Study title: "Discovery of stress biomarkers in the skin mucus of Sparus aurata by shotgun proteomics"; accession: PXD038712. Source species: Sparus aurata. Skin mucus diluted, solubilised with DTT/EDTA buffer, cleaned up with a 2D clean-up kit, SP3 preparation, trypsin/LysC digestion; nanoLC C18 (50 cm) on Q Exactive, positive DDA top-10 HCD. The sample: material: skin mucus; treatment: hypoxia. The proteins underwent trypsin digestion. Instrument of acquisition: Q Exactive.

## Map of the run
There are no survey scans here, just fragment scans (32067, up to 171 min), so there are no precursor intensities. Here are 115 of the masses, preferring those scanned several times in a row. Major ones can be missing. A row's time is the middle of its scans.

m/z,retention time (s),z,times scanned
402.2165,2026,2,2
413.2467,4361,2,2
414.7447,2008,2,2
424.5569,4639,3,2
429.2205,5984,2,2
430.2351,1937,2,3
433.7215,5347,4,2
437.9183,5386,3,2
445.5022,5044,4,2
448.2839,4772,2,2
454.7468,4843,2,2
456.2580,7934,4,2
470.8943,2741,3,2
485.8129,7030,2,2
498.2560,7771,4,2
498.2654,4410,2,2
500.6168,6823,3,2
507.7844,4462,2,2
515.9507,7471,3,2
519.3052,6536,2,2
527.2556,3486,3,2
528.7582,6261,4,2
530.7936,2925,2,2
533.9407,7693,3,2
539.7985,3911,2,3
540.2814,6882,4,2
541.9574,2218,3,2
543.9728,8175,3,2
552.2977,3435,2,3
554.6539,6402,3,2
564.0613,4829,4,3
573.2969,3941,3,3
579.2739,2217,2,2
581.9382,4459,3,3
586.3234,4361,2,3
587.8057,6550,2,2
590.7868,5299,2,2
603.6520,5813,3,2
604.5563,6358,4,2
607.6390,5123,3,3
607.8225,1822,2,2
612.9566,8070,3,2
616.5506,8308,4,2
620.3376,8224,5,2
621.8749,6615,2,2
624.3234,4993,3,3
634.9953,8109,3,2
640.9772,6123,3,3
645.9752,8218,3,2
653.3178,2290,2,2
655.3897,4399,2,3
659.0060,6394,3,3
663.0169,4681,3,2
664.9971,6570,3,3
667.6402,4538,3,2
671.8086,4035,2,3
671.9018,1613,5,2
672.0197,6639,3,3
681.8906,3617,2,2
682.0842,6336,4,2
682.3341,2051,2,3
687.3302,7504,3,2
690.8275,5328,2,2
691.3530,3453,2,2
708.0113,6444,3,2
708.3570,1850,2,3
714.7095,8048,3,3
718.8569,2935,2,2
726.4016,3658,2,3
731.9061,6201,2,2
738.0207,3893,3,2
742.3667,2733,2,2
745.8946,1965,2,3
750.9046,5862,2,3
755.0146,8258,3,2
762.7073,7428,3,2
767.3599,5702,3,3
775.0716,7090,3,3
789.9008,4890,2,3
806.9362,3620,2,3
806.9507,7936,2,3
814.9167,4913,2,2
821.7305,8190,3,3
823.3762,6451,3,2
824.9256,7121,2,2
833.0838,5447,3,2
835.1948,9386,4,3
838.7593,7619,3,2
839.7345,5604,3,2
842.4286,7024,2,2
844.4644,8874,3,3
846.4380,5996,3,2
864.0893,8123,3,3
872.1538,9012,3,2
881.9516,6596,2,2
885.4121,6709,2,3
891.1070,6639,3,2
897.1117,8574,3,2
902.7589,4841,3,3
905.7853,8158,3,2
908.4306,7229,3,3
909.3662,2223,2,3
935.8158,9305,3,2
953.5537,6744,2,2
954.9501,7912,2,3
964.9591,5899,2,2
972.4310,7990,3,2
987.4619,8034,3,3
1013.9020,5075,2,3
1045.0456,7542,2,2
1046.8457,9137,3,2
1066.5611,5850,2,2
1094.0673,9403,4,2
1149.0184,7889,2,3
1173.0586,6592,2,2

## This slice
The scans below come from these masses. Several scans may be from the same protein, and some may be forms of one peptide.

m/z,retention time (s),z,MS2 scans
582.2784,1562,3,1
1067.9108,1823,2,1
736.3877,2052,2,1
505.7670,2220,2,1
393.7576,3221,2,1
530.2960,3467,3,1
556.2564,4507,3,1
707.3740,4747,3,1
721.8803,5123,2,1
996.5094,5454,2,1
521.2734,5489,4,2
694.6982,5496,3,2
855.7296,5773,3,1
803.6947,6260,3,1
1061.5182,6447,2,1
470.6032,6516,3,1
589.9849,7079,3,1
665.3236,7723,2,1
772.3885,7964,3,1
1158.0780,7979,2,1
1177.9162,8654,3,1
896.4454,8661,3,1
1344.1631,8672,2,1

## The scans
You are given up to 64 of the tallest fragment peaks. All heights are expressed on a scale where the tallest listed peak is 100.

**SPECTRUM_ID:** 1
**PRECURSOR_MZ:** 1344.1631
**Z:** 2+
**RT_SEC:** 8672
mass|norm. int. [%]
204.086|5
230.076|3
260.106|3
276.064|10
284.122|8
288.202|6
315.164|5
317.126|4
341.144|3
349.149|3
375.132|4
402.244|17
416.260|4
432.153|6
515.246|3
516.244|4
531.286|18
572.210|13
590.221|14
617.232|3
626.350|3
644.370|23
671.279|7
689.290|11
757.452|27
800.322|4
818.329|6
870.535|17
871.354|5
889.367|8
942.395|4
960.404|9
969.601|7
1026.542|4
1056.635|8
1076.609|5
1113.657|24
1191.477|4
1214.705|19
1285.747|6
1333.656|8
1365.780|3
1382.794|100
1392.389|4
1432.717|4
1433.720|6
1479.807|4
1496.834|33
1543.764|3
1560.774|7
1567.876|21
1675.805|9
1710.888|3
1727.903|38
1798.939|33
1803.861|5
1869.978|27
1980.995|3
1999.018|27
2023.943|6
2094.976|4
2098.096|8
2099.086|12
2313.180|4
Annotation: 288.202 is y2, 402.244 is y3, 531.286 is y4, 644.370 is y5, 757.452 is y6, 870.535 is y7, 969.601 is y8, 1056.635 is y9, 1113.657 is y10, 1214.705 is y11, 1285.747 is y12, 1382.794 is y13, 1496.834 is y14, 1567.876 is y15, 1727.903 is y16, 1798.939 is y17, 1869.978 is y18, 1999.018 is y19, 2098.096 is y20, 2313.180 is y23, 276.064 is b2, 375.132 is b3, 432.153 is b4, 590.221 is b6, 689.290 is b7, 818.329 is b8, 889.367 is b9, 960.404 is b10, 1191.477 is b12, 1479.807 is y14-NH3, 1710.888 is y16-NH3, 1980.995 is y19-H2O, 572.210 is b6-H2O, 671.279 is b7-H2O, 800.322 is b8-H2O, 871.354 is b9-H2O, 942.395 is b10-H2O, 260.106 is C(cam)V internal, 315.164 is VGSA internal, 317.126 is C(cam)VG internal, 2099.086 is y20 13C
Interpretation: DC(cam)VGSAVEAAC(cam)ANPATGSVILLENLR
Match confidence: 99%
Not ruled out: none found
Protein: Phosphoglycerate kinase (PGK2, A0A671UGW5)
Likely also present: YGMQLAGYQNQVGMMEEQLVQLR, 2+, precursor 1343.65. Ions: 416.260 is y3, 1333.656 is y11, 1432.717 is y12, 1560.774 is y13

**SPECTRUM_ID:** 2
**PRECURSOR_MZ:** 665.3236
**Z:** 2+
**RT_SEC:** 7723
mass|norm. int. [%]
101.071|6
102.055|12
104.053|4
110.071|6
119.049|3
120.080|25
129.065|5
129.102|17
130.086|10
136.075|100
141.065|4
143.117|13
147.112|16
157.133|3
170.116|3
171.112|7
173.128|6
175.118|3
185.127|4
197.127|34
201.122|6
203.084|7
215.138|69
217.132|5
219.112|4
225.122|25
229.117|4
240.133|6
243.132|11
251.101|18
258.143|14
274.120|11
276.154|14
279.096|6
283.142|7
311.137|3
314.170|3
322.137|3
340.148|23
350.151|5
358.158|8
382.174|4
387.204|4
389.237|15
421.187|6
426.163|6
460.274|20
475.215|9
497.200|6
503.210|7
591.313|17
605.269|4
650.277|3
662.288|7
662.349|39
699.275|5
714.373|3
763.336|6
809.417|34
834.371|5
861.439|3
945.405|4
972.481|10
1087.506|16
Annotation: 147.112 is y1, 276.154 is y2, 389.237 is y3, 460.274 is y4, 591.313 is y5, 662.349 is y6, 809.417 is y7, 972.481 is y8, 1087.506 is y9, 243.132 is b2, 358.158 is b3, 129.102 is y1-H2O, 130.086 is y1-NH3, 258.143 is y2-H2O, 225.122 is b2-H2O, 340.148 is b3-H2O, 503.210 is b4-H2O, 650.277 is b5-H2O, 102.055 is a1, 215.138 is a2, 157.133 is AL-CO internal, 185.127 is AL internal, 201.122 is LD-CO internal, 203.084 is AM internal, 219.112 is FA internal, 229.117 is LD internal, 251.101 is DY-CO internal, 274.120 is AMA internal, 279.096 is DY internal, 283.142 is YF-CO internal, 311.137 is YF internal, 314.170 is ALE internal, 350.151 is FAM internal, 382.174 is YFA internal, 387.204 is AMAL internal, 421.187 is FAMA internal, 426.163 is DYF internal, 497.200 is DYFA internal, 104.053 is immonium M, 120.080 is immonium F, 136.075 is immonium Y
Interpretation: ELDYFAMALEK
Match confidence: 99%
Not ruled out: none found
Protein: Phosphoglycerate kinase (PGK2, A0A671UGW5)

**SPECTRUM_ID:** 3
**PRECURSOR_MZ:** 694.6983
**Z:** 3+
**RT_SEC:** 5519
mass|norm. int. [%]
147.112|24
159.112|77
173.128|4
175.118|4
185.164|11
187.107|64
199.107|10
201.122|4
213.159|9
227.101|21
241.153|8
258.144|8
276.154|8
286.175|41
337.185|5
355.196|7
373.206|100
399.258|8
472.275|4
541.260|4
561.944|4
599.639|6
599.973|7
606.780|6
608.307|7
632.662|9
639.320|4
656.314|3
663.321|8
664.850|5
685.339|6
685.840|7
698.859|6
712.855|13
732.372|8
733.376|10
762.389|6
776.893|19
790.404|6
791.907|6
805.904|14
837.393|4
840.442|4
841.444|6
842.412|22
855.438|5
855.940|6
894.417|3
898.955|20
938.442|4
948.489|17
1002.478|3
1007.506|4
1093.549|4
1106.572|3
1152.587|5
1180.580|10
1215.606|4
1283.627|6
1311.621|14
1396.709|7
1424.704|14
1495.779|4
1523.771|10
Annotation: 147.112 is y1, 276.154 is y2, 373.206 is y3, 472.275 is y4, 790.404 is y7, 1002.478 is y9, 1215.606 is y11, 608.307 is y11++, 664.850 is y12++, 776.893 is y14++, 842.412 is y15++, 898.955 is y16++, 599.639 is y16+++, 948.489 is y17++, 632.662 is y17+++, 187.107 is b2, 286.175 is b3, 399.258 is b4, 732.372 is b14++, 805.904 is b15++, 855.438 is b16++, 258.144 is y2-H2O, 355.196 is y3-H2O, 159.112 is a2, 185.164 is VL-CO internal, 199.107 is PE-CO internal, 213.159 is VL internal, 227.101 is PE internal, 599.973 is y16+++ 13C, 855.940 is b16++ 13C
Interpretation: SVVLMSHLGRPDGNFVPEK
Match confidence: 99%
Not ruled out: none found
Protein: Phosphoglycerate kinase (PGK2, A0A671UGW5)

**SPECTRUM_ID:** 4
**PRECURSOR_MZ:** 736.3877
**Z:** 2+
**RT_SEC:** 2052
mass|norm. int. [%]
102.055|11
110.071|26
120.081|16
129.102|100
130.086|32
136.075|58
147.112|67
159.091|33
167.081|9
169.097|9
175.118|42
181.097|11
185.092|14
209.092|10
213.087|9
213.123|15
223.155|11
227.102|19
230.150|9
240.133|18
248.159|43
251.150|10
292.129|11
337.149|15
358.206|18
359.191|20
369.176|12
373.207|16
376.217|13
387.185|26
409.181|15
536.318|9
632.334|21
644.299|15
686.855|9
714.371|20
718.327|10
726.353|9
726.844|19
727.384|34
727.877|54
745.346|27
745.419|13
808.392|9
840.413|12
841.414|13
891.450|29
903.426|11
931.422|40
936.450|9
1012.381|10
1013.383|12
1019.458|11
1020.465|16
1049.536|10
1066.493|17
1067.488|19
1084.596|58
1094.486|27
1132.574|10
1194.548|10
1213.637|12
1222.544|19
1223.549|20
Annotation: 175.118 is y1, 536.318 is y4, 891.450 is y7, 686.855 is y11++, 936.450 is b8, 1049.536 is b9, 169.097 is b2-H2O, 1132.574 is b10-H2O, 727.384 is parent-H2O++, 727.877 is parent-NH3++, 102.055 is immonium E, 110.071 is immonium H, 120.081 is immonium F
Interpretation: VSHTRPEEITFR
Match confidence: 90%
Not ruled out: none found
Protein: Complement C3-like (LOC115582874, A0A671YQN5)

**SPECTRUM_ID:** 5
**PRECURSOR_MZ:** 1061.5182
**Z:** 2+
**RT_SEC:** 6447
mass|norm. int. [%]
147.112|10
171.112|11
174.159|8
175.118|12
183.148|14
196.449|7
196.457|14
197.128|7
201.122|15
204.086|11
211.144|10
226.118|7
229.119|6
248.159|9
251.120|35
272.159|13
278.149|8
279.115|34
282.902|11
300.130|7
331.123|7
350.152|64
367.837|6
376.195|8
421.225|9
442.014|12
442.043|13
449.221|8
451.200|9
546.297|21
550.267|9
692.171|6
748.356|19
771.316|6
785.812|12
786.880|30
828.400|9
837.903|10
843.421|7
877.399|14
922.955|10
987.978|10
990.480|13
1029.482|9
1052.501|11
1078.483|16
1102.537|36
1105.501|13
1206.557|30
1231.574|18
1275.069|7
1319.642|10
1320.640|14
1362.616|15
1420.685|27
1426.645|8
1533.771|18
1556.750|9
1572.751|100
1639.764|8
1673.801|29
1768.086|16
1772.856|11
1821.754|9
Annotation: 147.112 is y1, 248.159 is y2, 1102.537 is y9, 1231.574 is y10, 1362.616 is y11, 1572.751 is y13, 786.880 is y13++, 1673.801 is y14, 1772.856 is y15, 279.115 is b2, 350.152 is b3, 449.221 is b4, 550.267 is b5, 828.400 is y14-H2O++, 251.120 is a2, 421.225 is a4, 1052.501 is parent-H2O++, 171.112 is AV internal, 183.148 is PL-CO internal, 197.128 is PV internal, 201.122 is VT internal, 211.144 is PL internal, 229.119 is VE internal, 272.159 is AVT internal
Interpretation: MFAVTPLMEPVERDEETK
Match confidence: 99%
Not ruled out: none found
Protein: Complement C3-like (LOC115582874, A0A671YQN5)

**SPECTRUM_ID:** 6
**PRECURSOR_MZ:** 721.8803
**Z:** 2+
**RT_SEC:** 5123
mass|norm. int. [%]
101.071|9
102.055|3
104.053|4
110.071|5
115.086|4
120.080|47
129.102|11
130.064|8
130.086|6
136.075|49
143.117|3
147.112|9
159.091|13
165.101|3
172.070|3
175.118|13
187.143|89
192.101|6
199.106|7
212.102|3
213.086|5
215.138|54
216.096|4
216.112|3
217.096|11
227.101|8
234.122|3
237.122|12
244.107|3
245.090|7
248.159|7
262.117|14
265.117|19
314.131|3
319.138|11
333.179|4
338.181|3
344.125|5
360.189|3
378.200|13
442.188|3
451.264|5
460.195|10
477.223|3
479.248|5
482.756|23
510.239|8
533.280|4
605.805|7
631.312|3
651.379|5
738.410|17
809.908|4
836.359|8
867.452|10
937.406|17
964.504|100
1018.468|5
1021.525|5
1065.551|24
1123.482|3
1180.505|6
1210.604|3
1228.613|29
Annotation: 175.118 is y1, 338.181 is y2, 451.264 is y3, 651.379 is y5, 738.410 is y6, 867.452 is y7, 964.504 is y8, 482.756 is y8++, 1065.551 is y9, 533.280 is y9++, 1228.613 is y10, 215.138 is b2, 378.200 is b3, 479.248 is b4, 1210.604 is y10-H2O, 605.805 is y10-H2O++, 360.189 is b3-H2O, 187.143 is a2, 199.106 is TP internal, 227.101 is PE internal, 237.122 is YT-CO internal, 265.117 is YT internal, 314.131 is PES internal, 102.055 is immonium E, 136.075 is immonium Y
Interpretation: TLYTPESTVLYR
Match confidence: 99%
Not ruled out: none found
Protein: Complement C3-like (LOC115582874, A0A671YQN5)
Likely also present: FNGWTNPDMMTK, 2+, precursor 721.32. Ions: 147.112 is y1, 248.159 is y2, 262.117 is b2, 319.138 is b3, 510.239 is y4, 836.359 is y7, 937.406 is y8, 1123.482 is y9, 1180.505 is y10

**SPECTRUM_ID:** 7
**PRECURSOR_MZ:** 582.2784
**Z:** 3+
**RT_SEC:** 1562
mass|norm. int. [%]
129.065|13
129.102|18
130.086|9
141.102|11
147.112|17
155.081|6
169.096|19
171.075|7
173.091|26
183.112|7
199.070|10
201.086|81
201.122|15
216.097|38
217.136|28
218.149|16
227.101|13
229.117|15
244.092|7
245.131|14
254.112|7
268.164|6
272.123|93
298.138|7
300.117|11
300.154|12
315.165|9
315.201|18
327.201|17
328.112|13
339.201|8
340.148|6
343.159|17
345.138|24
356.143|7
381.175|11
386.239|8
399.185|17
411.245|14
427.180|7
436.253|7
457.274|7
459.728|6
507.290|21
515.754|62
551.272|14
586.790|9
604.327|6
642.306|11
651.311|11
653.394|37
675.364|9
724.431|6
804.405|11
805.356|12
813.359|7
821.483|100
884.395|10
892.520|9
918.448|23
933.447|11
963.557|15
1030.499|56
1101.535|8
Annotation: no ion series assigned
Interpretation: not identified

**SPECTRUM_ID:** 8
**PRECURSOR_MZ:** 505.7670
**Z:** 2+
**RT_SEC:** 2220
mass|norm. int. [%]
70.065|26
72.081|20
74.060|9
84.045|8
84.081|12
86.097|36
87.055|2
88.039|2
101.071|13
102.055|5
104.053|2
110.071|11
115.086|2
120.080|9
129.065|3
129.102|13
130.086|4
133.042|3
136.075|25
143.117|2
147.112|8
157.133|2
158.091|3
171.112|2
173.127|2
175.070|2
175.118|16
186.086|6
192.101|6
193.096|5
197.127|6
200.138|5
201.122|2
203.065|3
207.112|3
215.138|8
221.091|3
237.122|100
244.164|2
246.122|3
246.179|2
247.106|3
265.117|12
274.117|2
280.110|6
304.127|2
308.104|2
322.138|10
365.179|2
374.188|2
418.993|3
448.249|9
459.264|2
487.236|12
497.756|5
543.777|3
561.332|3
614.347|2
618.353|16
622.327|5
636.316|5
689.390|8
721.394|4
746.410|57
Annotation: 175.118 is y1, 448.249 is y4, 561.332 is y5, 618.353 is y6, 689.390 is y7, 746.410 is y8, 265.117 is b2, 322.138 is b3, 158.091 is y1-NH3, 247.106 is b2-H2O, 304.127 is b3-H2O, 74.060 is a1, 237.122 is a2, 101.071 is GA-CO internal, 129.065 is GA internal, 143.117 is GL-CO internal, 171.112 is GL internal, 173.127 is LS-CO internal, 175.070 is SS internal, 186.086 is GAG internal, 193.096 is YG-CO internal, 201.122 is LS internal, 221.091 is YG internal, 72.081 is immonium V, 86.097 is immonium L/I, 136.075 is immonium Y
Interpretation: TYGAGLSSVR
Match confidence: 99%
Not ruled out: none found
Protein: 2-amino-3-ketobutyrate coenzyme A ligase, mitochondrial (GCAT, A0A671YMF8)

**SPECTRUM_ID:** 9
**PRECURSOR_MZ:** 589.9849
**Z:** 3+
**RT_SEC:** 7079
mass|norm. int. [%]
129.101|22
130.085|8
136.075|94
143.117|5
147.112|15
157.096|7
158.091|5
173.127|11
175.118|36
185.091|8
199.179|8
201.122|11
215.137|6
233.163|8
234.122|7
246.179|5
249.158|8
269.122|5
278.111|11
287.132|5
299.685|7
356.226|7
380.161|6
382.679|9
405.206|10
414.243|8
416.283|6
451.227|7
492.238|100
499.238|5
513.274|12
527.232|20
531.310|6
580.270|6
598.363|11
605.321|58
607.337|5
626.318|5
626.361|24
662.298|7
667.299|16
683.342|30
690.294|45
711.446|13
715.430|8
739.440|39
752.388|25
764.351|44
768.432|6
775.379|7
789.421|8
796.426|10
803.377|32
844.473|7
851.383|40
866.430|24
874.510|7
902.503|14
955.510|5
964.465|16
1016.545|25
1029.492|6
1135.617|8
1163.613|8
Annotation: 175.118 is y1, 405.206 is y3, 492.238 is y4, 605.321 is y5, 752.388 is y6, 866.430 is y7, 1029.492 is y8, 513.274 is b4, 626.361 is b5, 739.440 is b6, 902.503 is b7, 1016.545 is b8, 1163.613 is b9, 158.091 is y1-NH3, 287.132 is y2-NH3, 598.363 is a5, 711.446 is a6, 874.510 is a7, 1135.617 is a9, 173.127 is IS-CO internal, 201.122 is IS internal, 278.111 is YN internal, 136.075 is immonium Y
Interpretation: LNREILYNFISTER
Match confidence: 99%
Not ruled out: none found
Protein: Complement C3-like (LOC115582874, A0A671YQN5)
Likely also present: HGQGFYLISPSEFER, 3+, precursor 589.62. Ions: 451.227 is y3, 527.232 is b5, 580.270 is y4, 667.299 is y5, 690.294 is b6, 764.351 is y6, 803.377 is b7, 851.383 is y7, 964.465 is y8

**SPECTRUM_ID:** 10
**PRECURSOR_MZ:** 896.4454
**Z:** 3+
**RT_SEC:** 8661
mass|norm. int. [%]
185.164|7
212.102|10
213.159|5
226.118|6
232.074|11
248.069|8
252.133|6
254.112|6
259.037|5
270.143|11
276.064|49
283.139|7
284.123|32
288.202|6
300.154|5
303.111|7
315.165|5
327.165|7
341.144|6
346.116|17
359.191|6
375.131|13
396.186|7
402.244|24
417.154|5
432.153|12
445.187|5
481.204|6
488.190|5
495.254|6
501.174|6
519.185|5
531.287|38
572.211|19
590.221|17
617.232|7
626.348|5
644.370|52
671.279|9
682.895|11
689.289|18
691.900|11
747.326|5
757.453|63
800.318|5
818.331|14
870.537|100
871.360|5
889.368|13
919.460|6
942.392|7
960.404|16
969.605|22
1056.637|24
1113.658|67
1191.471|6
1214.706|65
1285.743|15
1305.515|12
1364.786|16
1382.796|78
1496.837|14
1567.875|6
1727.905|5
The same neutral mass as scan 1, at another charge and at about the same time. The peaks in common include that scan's y9, y10, y11, y12, y13, y14, y15 and y16.
Annotation: 288.202 is y2, 402.244 is y3, 531.287 is y4, 644.370 is y5, 757.453 is y6, 870.537 is y7, 969.605 is y8, 1056.637 is y9, 1113.658 is y10, 1214.706 is y11, 1285.743 is y12, 1382.796 is y13, 691.900 is y13++, 1496.837 is y14, 1567.875 is y15, 1727.905 is y16, 276.064 is b2, 375.131 is b3, 432.153 is b4, 519.185 is b5, 590.221 is b6, 689.289 is b7, 818.331 is b8, 889.368 is b9, 960.404 is b10, 1191.471 is b12, 1305.515 is b13, 1364.786 is y13-H2O, 682.895 is y13-H2O++, 501.174 is b5-H2O, 572.211 is b6-H2O, 671.279 is b7-H2O, 800.318 is b8-H2O, 871.360 is b9-H2O, 942.392 is b10-H2O, 248.069 is a2, 185.164 is VI-CO internal, 212.102 is NP internal, 213.159 is VI internal, 232.074 is AC(cam) internal, 252.133 is PAT-H2O internal, 270.143 is PAT internal, 283.139 is ANP internal, 300.154 is AVE internal, 303.111 is AAC(cam) internal, 315.165 is VGSA internal, 327.165 is PATG internal, 346.116 is C(cam)AN internal, 417.154 is AC(cam)AN internal
Interpretation: DC(cam)VGSAVEAAC(cam)ANPATGSVILLENLR
Match confidence: 99%
Not ruled out: none found
Protein: Phosphoglycerate kinase (PGK2, A0A671UGW5)

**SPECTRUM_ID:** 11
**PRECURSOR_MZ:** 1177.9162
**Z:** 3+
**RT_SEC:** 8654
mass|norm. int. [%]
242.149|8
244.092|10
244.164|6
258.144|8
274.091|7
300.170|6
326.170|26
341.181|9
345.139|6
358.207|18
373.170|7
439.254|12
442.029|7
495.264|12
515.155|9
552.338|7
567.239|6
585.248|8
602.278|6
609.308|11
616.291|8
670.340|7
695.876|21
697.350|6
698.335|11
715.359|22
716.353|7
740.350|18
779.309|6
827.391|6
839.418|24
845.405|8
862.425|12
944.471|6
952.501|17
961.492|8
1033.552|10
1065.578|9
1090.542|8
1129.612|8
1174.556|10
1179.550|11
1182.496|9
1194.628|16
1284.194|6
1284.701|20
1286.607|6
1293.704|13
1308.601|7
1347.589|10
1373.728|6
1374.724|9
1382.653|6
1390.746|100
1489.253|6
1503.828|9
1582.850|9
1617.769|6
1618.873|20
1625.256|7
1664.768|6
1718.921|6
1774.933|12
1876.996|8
Annotation: 358.207 is y3, 495.264 is y4, 609.308 is y5, 740.350 is y6, 839.418 is y7, 952.501 is y8, 1065.578 is y9, 1194.628 is y10, 1293.704 is y11, 1390.746 is y12, 695.876 is y12++, 1503.828 is y13, 1618.873 is y14, 1774.933 is y16, 258.144 is b3, 602.278 is b6, 715.359 is b7, 862.425 is b8, 961.492 is b9, 1090.542 is b10, 1373.728 is y12-NH3, 341.181 is b4-H2O, 585.248 is b6-NH3, 697.350 is b7-H2O, 698.335 is b7-NH3, 845.405 is b8-NH3, 944.471 is b9-NH3, 244.092 is EN internal, 326.170 is DIP internal, 345.139 is TEN internal, 373.170 is TGVD internal, 439.254 is IPVE internal, 552.338 is PVEII internal, 1374.724 is y12-NH3 13C
Interpretation: VGTTENIFVEC(cam)QDYTGVDIPVEIIVMNHPNK
Match confidence: 90%
Not ruled out: none found
Protein: Complement C3-like (LOC115582874, A0A671YQN5)

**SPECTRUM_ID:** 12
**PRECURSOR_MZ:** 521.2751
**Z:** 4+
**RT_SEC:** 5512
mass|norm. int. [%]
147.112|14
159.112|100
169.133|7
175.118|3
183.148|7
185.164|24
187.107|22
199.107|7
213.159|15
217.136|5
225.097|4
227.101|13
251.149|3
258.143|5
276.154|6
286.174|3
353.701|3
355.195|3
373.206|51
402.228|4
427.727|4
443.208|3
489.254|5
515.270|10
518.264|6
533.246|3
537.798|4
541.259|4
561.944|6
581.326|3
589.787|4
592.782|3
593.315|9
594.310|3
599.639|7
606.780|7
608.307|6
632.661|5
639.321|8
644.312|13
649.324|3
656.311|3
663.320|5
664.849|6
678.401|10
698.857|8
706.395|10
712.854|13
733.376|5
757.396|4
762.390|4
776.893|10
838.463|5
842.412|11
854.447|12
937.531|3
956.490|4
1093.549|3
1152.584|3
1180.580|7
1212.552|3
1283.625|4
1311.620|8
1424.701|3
Same neutral mass as scan 3, at another charge and at about the same time. Shared peaks include scan 3's y2, y3, y11++, y12++, y14++, y15++, y16+++ and y17+++.
Annotation: 147.112 is y1, 276.154 is y2, 373.206 is y3, 608.307 is y11++, 664.849 is y12++, 489.254 is y13+++, 776.893 is y14++, 518.264 is y14+++, 842.412 is y15++, 561.944 is y15+++, 599.639 is y16+++, 632.661 is y17+++, 187.107 is b2, 286.174 is b3, 258.143 is y2-H2O, 355.195 is y3-H2O, 159.112 is a2, 185.164 is VL-CO internal, 199.107 is PE-CO internal, 213.159 is VL internal, 225.097 is SH internal, 227.101 is PE internal, 251.149 is HL internal
Interpretation: SVVLMSHLGRPDGNFVPEK
Match confidence: 99%
Not ruled out: none found
Protein: Phosphoglycerate kinase (PGK2, A0A671UGW5)

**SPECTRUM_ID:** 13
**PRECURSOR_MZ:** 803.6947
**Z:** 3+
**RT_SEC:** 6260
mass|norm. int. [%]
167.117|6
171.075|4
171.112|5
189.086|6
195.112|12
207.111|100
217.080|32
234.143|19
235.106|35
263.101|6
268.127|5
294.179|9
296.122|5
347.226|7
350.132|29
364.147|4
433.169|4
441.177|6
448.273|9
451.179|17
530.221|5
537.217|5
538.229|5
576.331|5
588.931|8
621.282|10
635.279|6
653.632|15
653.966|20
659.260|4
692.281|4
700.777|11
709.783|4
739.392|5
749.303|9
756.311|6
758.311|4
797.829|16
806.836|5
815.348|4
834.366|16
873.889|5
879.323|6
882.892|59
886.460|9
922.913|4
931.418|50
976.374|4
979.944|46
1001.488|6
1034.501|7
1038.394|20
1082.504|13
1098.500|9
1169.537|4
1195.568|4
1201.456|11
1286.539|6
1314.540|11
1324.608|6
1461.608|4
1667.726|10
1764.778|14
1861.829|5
Annotation: 234.143 is y2, 347.226 is y3, 448.273 is y4, 576.331 is y5, 739.392 is y6, 886.460 is y7, 1001.488 is y8, 1195.568 is y10, 1324.608 is y11, 1667.726 is y14, 834.366 is y14++, 1764.778 is y15, 882.892 is y15++, 1861.829 is y16, 931.418 is y16++, 979.944 is y17++, 235.106 is b2, 350.132 is b3, 451.179 is b4, 873.889 is y15-H2O++, 922.913 is y16-NH3++, 433.169 is b4-H2O, 530.221 is b5-H2O, 207.111 is a2, 167.117 is PP-CO internal, 189.086 is DT-CO internal, 195.112 is PP internal, 217.080 is DT internal, 263.101 is FD internal, 364.147 is FDT internal, 441.177 is PPMD internal, 538.229 is PPPMD internal, 635.279 is PPPPMD internal
Interpretation: SFDTPPPPMDEGHDFYQTISK
Match confidence: 99%
Not ruled out: none found
Protein: Phosphoglycerate mutase (pgam1b, A0A671TEY4)

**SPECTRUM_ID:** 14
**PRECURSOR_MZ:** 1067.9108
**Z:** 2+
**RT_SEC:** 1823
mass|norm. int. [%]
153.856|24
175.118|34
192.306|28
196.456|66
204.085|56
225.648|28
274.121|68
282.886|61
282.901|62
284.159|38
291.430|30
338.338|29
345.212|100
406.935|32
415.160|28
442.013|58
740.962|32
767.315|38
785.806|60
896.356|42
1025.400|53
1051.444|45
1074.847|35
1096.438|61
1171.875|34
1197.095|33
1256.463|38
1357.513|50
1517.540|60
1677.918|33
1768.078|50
Annotation: 767.315 is y6, 896.356 is y7, 1025.400 is y8, 1096.438 is y9, 1256.463 is y10, 1357.513 is y11, 1517.540 is y12, 274.121 is b2
Interpretation: LC(cam)TNEC(cam)TC(cam)AEENC(cam)SMQK
Match confidence: 90%
Not ruled out: none found
Protein: a variant or close relative of Complement C3-like (LOC115582874, A0A671YQN5)

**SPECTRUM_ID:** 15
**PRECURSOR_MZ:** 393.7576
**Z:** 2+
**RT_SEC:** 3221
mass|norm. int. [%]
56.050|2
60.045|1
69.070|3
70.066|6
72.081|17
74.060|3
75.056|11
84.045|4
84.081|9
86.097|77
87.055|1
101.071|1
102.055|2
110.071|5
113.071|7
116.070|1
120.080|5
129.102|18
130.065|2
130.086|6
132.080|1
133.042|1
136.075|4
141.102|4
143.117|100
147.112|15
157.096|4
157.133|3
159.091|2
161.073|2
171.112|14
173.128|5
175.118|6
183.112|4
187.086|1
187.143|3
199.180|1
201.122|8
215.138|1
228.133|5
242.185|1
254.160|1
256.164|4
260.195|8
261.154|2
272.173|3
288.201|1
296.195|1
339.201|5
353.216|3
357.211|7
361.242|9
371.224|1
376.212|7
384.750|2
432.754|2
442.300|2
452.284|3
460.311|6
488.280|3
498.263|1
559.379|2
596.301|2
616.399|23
Annotation: 147.112 is y1, 260.195 is y2, 361.242 is y3, 460.311 is y4, 559.379 is y5, 616.399 is y6, 171.112 is b2, 228.133 is b3, 129.102 is y1-H2O, 130.086 is y1-NH3, 242.185 is y2-H2O, 442.300 is y4-H2O, 143.117 is a2, 384.750 is parent-H2O++, 157.096 is GV internal, 173.128 is VT-CO internal, 183.112 is VT-H2O internal, 187.143 is TL-CO internal, 201.122 is VT internal, 215.138 is TL internal, 256.164 is GVV internal, 357.211 is GVVT internal, 72.081 is immonium V, 74.060 is immonium T, 84.081 is immonium K-NH3, 86.097 is immonium L/I
Interpretation: GIGVVTLK
Match confidence: 99%
Not ruled out: none found
Protein: Complement C3-like (LOC115582874, A0A671YQN5)

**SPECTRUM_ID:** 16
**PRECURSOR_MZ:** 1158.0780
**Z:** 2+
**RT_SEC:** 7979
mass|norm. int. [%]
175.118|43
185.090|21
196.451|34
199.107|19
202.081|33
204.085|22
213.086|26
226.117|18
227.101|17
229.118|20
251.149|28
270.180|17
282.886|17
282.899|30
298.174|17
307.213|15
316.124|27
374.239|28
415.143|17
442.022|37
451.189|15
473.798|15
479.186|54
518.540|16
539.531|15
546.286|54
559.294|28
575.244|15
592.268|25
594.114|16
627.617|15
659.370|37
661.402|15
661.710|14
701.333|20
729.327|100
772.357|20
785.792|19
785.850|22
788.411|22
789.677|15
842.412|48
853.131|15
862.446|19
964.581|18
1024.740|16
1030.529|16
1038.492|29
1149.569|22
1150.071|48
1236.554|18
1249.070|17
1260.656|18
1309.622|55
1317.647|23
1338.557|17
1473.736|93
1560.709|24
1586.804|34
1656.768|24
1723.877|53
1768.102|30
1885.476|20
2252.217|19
Annotation: 374.239 is y3, 546.286 is y5, 659.370 is y6, 788.411 is y7, 1030.529 is y9, 1317.647 is y12, 1473.736 is y14, 1723.877 is y16, 862.446 is y16++, 202.081 is b2, 316.124 is b3, 479.186 is b4, 592.268 is b5, 729.327 is b6, 842.412 is b7, 1656.768 is b15, 575.244 is b5-NH3, 451.189 is a4, 701.333 is a6, 1149.569 is parent-NH3++, 251.149 is IH internal, 270.180 is IGV internal, 1150.071 is parent-NH3++ 13C
Interpretation: SNNYIHIGVDTAELELGDNLK
Match confidence: 99%
Not ruled out: none found
Protein: Complement C3-like (LOC115582874, A0A671YQN5)

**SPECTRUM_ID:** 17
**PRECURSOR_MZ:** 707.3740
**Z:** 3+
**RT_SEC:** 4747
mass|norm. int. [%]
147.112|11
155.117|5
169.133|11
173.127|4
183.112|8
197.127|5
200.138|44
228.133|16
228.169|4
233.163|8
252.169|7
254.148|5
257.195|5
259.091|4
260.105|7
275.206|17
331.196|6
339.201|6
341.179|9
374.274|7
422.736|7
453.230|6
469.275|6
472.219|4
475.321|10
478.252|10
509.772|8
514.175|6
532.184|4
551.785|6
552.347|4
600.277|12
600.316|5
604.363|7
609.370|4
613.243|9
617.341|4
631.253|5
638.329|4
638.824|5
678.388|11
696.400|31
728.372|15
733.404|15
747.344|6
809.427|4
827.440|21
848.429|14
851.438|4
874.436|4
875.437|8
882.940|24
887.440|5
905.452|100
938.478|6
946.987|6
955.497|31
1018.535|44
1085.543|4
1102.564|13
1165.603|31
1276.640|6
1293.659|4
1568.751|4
Annotation: 147.112 is y1, 275.206 is y2, 374.274 is y3, 475.321 is y4, 604.363 is y5, 733.404 is y6, 848.429 is y7, 905.452 is y8, 453.230 is y8++, 1018.535 is y9, 509.772 is y9++, 1165.603 is y10, 1293.659 is y11, 1568.751 is y14, 882.940 is y16++, 946.987 is y17++, 228.133 is b2, 552.347 is b5, 609.370 is b6, 696.400 is b7, 827.440 is b8, 955.497 is b9, 478.252 is b9++, 1102.564 is b10, 551.785 is b10++, 257.195 is y2-H2O, 887.440 is y8-H2O, 1276.640 is y11-NH3, 638.329 is y11-H2O++, 638.824 is y11-NH3++, 339.201 is b3-NH3, 678.388 is b7-H2O, 809.427 is b8-H2O, 938.478 is b9-NH3, 1085.543 is b10-NH3, 200.138 is a2, 169.133 is PV-CO internal, 197.127 is PV internal, 228.169 is VK internal, 254.148 is PVG internal, 259.091 is EE internal, 260.105 is MQ internal, 341.179 is PVGS internal, 472.219 is PVGSM internal, 600.277 is PVGSMQ internal
Interpretation: NLKPVGSMQFLGDEETVKK
Match confidence: 99%
Not ruled out: none found
Protein: Phosphoglycerate mutase (pgam1b, A0A671TEY4)

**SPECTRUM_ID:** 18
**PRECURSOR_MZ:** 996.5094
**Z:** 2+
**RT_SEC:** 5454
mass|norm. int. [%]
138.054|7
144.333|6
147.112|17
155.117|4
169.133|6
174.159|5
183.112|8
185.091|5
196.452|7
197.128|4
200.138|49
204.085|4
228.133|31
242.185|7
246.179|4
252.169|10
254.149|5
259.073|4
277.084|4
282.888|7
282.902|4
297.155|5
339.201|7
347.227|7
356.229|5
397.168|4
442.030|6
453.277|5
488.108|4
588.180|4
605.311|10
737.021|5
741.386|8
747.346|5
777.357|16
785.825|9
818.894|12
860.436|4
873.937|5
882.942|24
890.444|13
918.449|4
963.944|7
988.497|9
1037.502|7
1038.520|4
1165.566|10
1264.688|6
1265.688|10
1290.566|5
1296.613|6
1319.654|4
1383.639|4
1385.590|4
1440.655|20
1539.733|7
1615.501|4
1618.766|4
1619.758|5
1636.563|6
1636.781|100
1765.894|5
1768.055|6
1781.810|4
Against scan 17, the neutral mass is about 128.10 Da lighter. Shared peaks include that scan's b2 and y1. Moved by the same mass: that scan's y3 to 246.179 (y2 here), y4 to 347.227 (y3 here), y6 to 605.311 (y5 here), y8 to 777.357 (y7 here), y9 to 890.444 (y8 here).
Annotation: 147.112 is y1, 246.179 is y2, 347.227 is y3, 605.311 is y5, 777.357 is y7, 890.444 is y8, 1037.502 is y9, 1165.566 is y10, 1296.613 is y11, 1383.639 is y12, 1440.655 is y13, 1539.733 is y14, 1636.781 is y15, 818.894 is y15++, 882.942 is y16++, 228.133 is b2, 356.229 is b3, 453.277 is b4, 1618.766 is y15-H2O, 1619.758 is y15-NH3, 873.937 is y16-H2O++, 339.201 is b3-NH3, 200.138 is a2, 169.133 is PV-CO internal, 197.128 is PV internal, 242.185 is LK internal, 254.149 is PVG internal
Interpretation: NLKPVGSMQFLGDEETVK
Match confidence: 99%
Not ruled out: none found
Protein: Phosphoglycerate mutase (pgam1b, A0A671TEY4)

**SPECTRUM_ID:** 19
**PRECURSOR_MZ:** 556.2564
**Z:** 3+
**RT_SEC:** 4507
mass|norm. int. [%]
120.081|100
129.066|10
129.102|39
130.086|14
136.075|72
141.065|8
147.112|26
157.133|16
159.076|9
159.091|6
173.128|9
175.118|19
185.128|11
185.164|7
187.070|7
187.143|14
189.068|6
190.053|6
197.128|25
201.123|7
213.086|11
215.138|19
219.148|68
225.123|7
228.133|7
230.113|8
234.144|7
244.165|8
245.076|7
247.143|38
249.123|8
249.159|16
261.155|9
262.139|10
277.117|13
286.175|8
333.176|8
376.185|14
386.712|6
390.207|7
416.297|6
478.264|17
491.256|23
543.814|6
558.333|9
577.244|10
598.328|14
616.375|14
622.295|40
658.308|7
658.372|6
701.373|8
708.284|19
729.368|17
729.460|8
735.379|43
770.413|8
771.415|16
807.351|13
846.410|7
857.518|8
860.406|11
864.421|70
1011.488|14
Annotation: 147.112 is y1, 262.139 is y2, 333.176 is y3, 577.244 is y5, 708.284 is y6, 807.351 is y7, 598.328 is b5, 729.368 is b6, 860.406 is b7, 129.102 is y1-H2O, 130.086 is y1-NH3, 701.373 is a6
Interpretation: VDRVQMMVMDEADK
Match confidence: 90%
Not ruled out: none found
Protein: RNA helicase (LOC115578451, A0A671Z2Y9)
Likely also present: VFELMTNTR, 2+, precursor 555.78. Ions: 175.118 is y1, 247.143 is b2, 376.185 is b3, 390.207 is y3, 491.256 is y4, 622.295 is y5, 735.379 is y6, 864.421 is y7, 1011.488 is y8

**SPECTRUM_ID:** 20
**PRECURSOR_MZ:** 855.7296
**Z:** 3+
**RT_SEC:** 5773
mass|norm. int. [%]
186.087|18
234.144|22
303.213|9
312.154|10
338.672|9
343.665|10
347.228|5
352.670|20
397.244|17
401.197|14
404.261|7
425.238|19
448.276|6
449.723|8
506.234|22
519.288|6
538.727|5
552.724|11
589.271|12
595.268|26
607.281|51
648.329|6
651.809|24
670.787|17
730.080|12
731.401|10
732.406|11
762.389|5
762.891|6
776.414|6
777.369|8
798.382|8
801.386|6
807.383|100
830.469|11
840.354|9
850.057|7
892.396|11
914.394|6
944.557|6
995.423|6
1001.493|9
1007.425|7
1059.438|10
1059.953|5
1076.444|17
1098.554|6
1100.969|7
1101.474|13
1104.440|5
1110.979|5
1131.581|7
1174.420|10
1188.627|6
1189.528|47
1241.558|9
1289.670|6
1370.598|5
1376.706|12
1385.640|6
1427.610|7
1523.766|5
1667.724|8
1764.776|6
Relative to scan 13, this peptide measures about 156.10 Da heavier. Recurring here: scan 13's y2, y3, y4, y8, y14 and y15. Shifted by that mass: that scan's b3 to 506.234 (b4 here), b4 to 607.281 (b5 here).
Annotation: 234.144 is y2, 347.228 is y3, 448.276 is y4, 1001.493 is y8, 1667.724 is y14, 1764.776 is y15, 506.234 is b4, 607.281 is b5, 352.670 is b6++, 801.386 is b7, 401.197 is b7++, 449.723 is b8++, 1241.558 is b11, 1370.598 is b12, 1427.610 is b13, 840.354 is b15++, 995.423 is b17++, 589.271 is b5-H2O, 343.665 is b6-H2O++, 1100.969 is b19-H2O++, 850.057 is parent-NH3+++, 1101.474 is b19-H2O++ 13C
Interpretation: RSFDTPPPPMDEGHDFYQTISK
Match confidence: 99%
Not ruled out: none found
Protein: Phosphoglycerate mutase (pgam1b, A0A671TEY4)

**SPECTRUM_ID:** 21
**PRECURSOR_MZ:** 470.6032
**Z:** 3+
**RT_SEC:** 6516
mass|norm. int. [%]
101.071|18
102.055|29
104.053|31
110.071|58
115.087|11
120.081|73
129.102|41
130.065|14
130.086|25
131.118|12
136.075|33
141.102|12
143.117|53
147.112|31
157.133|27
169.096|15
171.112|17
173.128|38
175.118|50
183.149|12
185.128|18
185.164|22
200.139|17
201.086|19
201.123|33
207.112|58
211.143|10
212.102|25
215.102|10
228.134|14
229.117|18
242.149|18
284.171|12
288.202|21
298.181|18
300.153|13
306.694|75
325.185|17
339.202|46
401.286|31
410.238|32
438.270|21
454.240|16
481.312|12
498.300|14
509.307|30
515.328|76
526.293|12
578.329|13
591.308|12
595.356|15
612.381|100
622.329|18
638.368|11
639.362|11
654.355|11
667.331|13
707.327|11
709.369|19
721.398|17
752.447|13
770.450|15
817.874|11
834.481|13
Annotation: 175.118 is y1, 288.202 is y2, 401.286 is y3, 515.328 is y4, 612.381 is y5, 306.694 is y5++, 770.450 is y7, 169.096 is b2, 410.238 is b4, 509.307 is b5, 498.300 is y4-NH3, 595.356 is y5-NH3, 298.181 is y5-NH3++, 709.369 is b7-H2O, 141.102 is a2, 481.312 is a5, 325.185 is PNL internal, 339.202 is PLQ internal, 438.270 is PLQV internal, 101.071 is immonium Q, 104.053 is immonium M
Interpretation: APLQVMSAPNLLR
Match confidence: 99%
Not ruled out: none found
Protein: Complement C3-like (LOC115582874, A0A671YQN5)

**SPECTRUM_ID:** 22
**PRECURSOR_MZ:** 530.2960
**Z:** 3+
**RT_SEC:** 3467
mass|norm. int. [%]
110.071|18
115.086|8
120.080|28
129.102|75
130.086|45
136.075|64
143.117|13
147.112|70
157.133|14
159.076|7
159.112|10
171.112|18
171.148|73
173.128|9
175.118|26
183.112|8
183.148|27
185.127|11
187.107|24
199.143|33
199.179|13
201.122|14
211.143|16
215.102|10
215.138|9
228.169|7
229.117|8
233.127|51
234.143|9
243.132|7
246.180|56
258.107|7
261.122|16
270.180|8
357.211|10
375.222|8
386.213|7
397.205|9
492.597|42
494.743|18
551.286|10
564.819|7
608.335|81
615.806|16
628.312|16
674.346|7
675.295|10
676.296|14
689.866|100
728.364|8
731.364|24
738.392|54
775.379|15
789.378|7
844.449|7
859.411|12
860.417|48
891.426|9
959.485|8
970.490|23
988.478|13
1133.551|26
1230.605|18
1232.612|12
Annotation: 147.112 is y1, 246.180 is y2, 375.222 is y3, 564.819 is y10++, 608.335 is y11++, 689.866 is y12++, 738.392 is y13++, 492.597 is y13+++, 211.143 is b2, 551.286 is b10++, 129.102 is y1-H2O, 130.086 is y1-NH3, 228.169 is y2-H2O, 357.211 is y3-H2O, 183.148 is a2, 136.075 is immonium Y
Interpretation: LPYSAVRGEQIEVK
Match confidence: 70%
Not ruled out: LPYSAVRGEQLEVK [30%]
The I/L forms fit the peaks equally well.
Protein: Complement C3-like (LOC115582874, A0A671YQN5)

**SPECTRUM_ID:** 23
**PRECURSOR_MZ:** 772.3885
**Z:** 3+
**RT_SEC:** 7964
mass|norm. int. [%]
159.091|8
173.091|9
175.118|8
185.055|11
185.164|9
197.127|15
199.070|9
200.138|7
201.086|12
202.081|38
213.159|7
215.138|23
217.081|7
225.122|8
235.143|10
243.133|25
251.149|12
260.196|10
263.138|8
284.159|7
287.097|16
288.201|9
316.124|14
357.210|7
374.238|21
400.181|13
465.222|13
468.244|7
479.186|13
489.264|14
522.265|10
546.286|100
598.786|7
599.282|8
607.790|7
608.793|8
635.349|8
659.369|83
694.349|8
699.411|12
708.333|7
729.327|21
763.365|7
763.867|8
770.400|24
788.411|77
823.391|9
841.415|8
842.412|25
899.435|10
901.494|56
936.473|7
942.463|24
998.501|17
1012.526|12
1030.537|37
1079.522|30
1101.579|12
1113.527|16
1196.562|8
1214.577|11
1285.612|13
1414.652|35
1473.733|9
The same neutral mass as scan 16, at another charge and at about the same time. Shared peaks include scan 16's b6, b7, y3, y5, y6, y7, y9 and y14.
Annotation: 260.196 is y2, 374.238 is y3, 489.264 is y4, 546.286 is y5, 659.369 is y6, 788.411 is y7, 901.494 is y8, 1030.537 is y9, 1101.579 is y10, 1473.733 is y14, 202.081 is b2, 316.124 is b3, 479.186 is b4, 729.327 is b6, 842.412 is b7, 899.435 is b8, 998.501 is b9, 1113.527 is b10, 1214.577 is b11, 607.790 is b11++, 1285.612 is b12, 1414.652 is b13, 357.210 is y3-NH3, 770.400 is y7-H2O, 1012.526 is y9-H2O, 185.055 is b2-NH3, 1196.562 is b11-H2O, 598.786 is b11-H2O++, 599.282 is b11-NH3++, 173.091 is TA internal, 199.070 is DT-H2O internal, 201.086 is AE internal, 215.138 is EL-CO internal, 217.081 is DT internal, 225.122 is EL-H2O internal, 243.133 is EL internal, 251.149 is IH internal, 287.097 is GDN internal, 400.181 is LGDN internal
Interpretation: SNNYIHIGVDTAELELGDNLK
Match confidence: 99%
Not ruled out: none found
Protein: Complement C3-like (LOC115582874, A0A671YQN5)

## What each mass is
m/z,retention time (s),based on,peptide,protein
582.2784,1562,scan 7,unlabelled,-
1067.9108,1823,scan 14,LC(cam)TNEC(cam)TC(cam)AEENC(cam)SMQK,a variant or close relative of Complement C3-like (A0A671YQN5)
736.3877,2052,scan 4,VSHTRPEEITFR,Complement C3-like (A0A671YQN5)
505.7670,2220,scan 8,TYGAGLSSVR,GCAT
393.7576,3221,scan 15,GIGVVTLK,Complement C3-like (A0A671YQN5)
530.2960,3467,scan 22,LPYSAVRGEQIEVK (I or L uncertain),Complement C3-like (A0A671YQN5)
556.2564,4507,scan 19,VDRVQMMVMDEADK,RNA helicase (A0A671Z2Y9)
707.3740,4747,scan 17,NLKPVGSMQFLGDEETVKK,pgam1b
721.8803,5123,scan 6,TLYTPESTVLYR,Complement C3-like (A0A671YQN5)
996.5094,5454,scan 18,NLKPVGSMQFLGDEETVK,pgam1b
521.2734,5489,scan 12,SVVLMSHLGRPDGNFVPEK,PGK2
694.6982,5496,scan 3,SVVLMSHLGRPDGNFVPEK,PGK2
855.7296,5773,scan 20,RSFDTPPPPMDEGHDFYQTISK,pgam1b
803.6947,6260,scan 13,SFDTPPPPMDEGHDFYQTISK,pgam1b
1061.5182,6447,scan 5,MFAVTPLMEPVERDEETK,Complement C3-like (A0A671YQN5)
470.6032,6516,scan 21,APLQVMSAPNLLR,Complement C3-like (A0A671YQN5)
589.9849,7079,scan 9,LNREILYNFISTER,Complement C3-like (A0A671YQN5)
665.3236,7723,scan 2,ELDYFAMALEK,PGK2
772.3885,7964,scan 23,SNNYIHIGVDTAELELGDNLK,Complement C3-like (A0A671YQN5)
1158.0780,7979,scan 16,SNNYIHIGVDTAELELGDNLK,Complement C3-like (A0A671YQN5)
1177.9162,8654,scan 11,VGTTENIFVEC(cam)QDYTGVDIPVEIIVMNHPNK,Complement C3-like (A0A671YQN5)
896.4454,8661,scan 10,DC(cam)VGSAVEAAC(cam)ANPATGSVILLENLR,PGK2
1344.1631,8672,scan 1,DC(cam)VGSAVEAAC(cam)ANPATGSVILLENLR,PGK2

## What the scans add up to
- Scans 1, 2, 3, 10 and 12: 3 peptides of Phosphoglycerate kinase (PGK2, A0A671UGW5). These scans cover residues 57-75, 98-123 and 193-203 of its 418 residues.
- Scans 4, 5, 6, 9, 11, 14, 15, 16, 21, 22 and 23: 10 peptides of Complement C3-like (LOC115582874, A0A671YQN5) or of its close relatives.
- Scans 13, 17, 18 and 20: 4 peptides of Phosphoglycerate mutase (pgam1b, A0A671TEY4). These scans cover residues 117-138 and 223-241 of its 254 residues.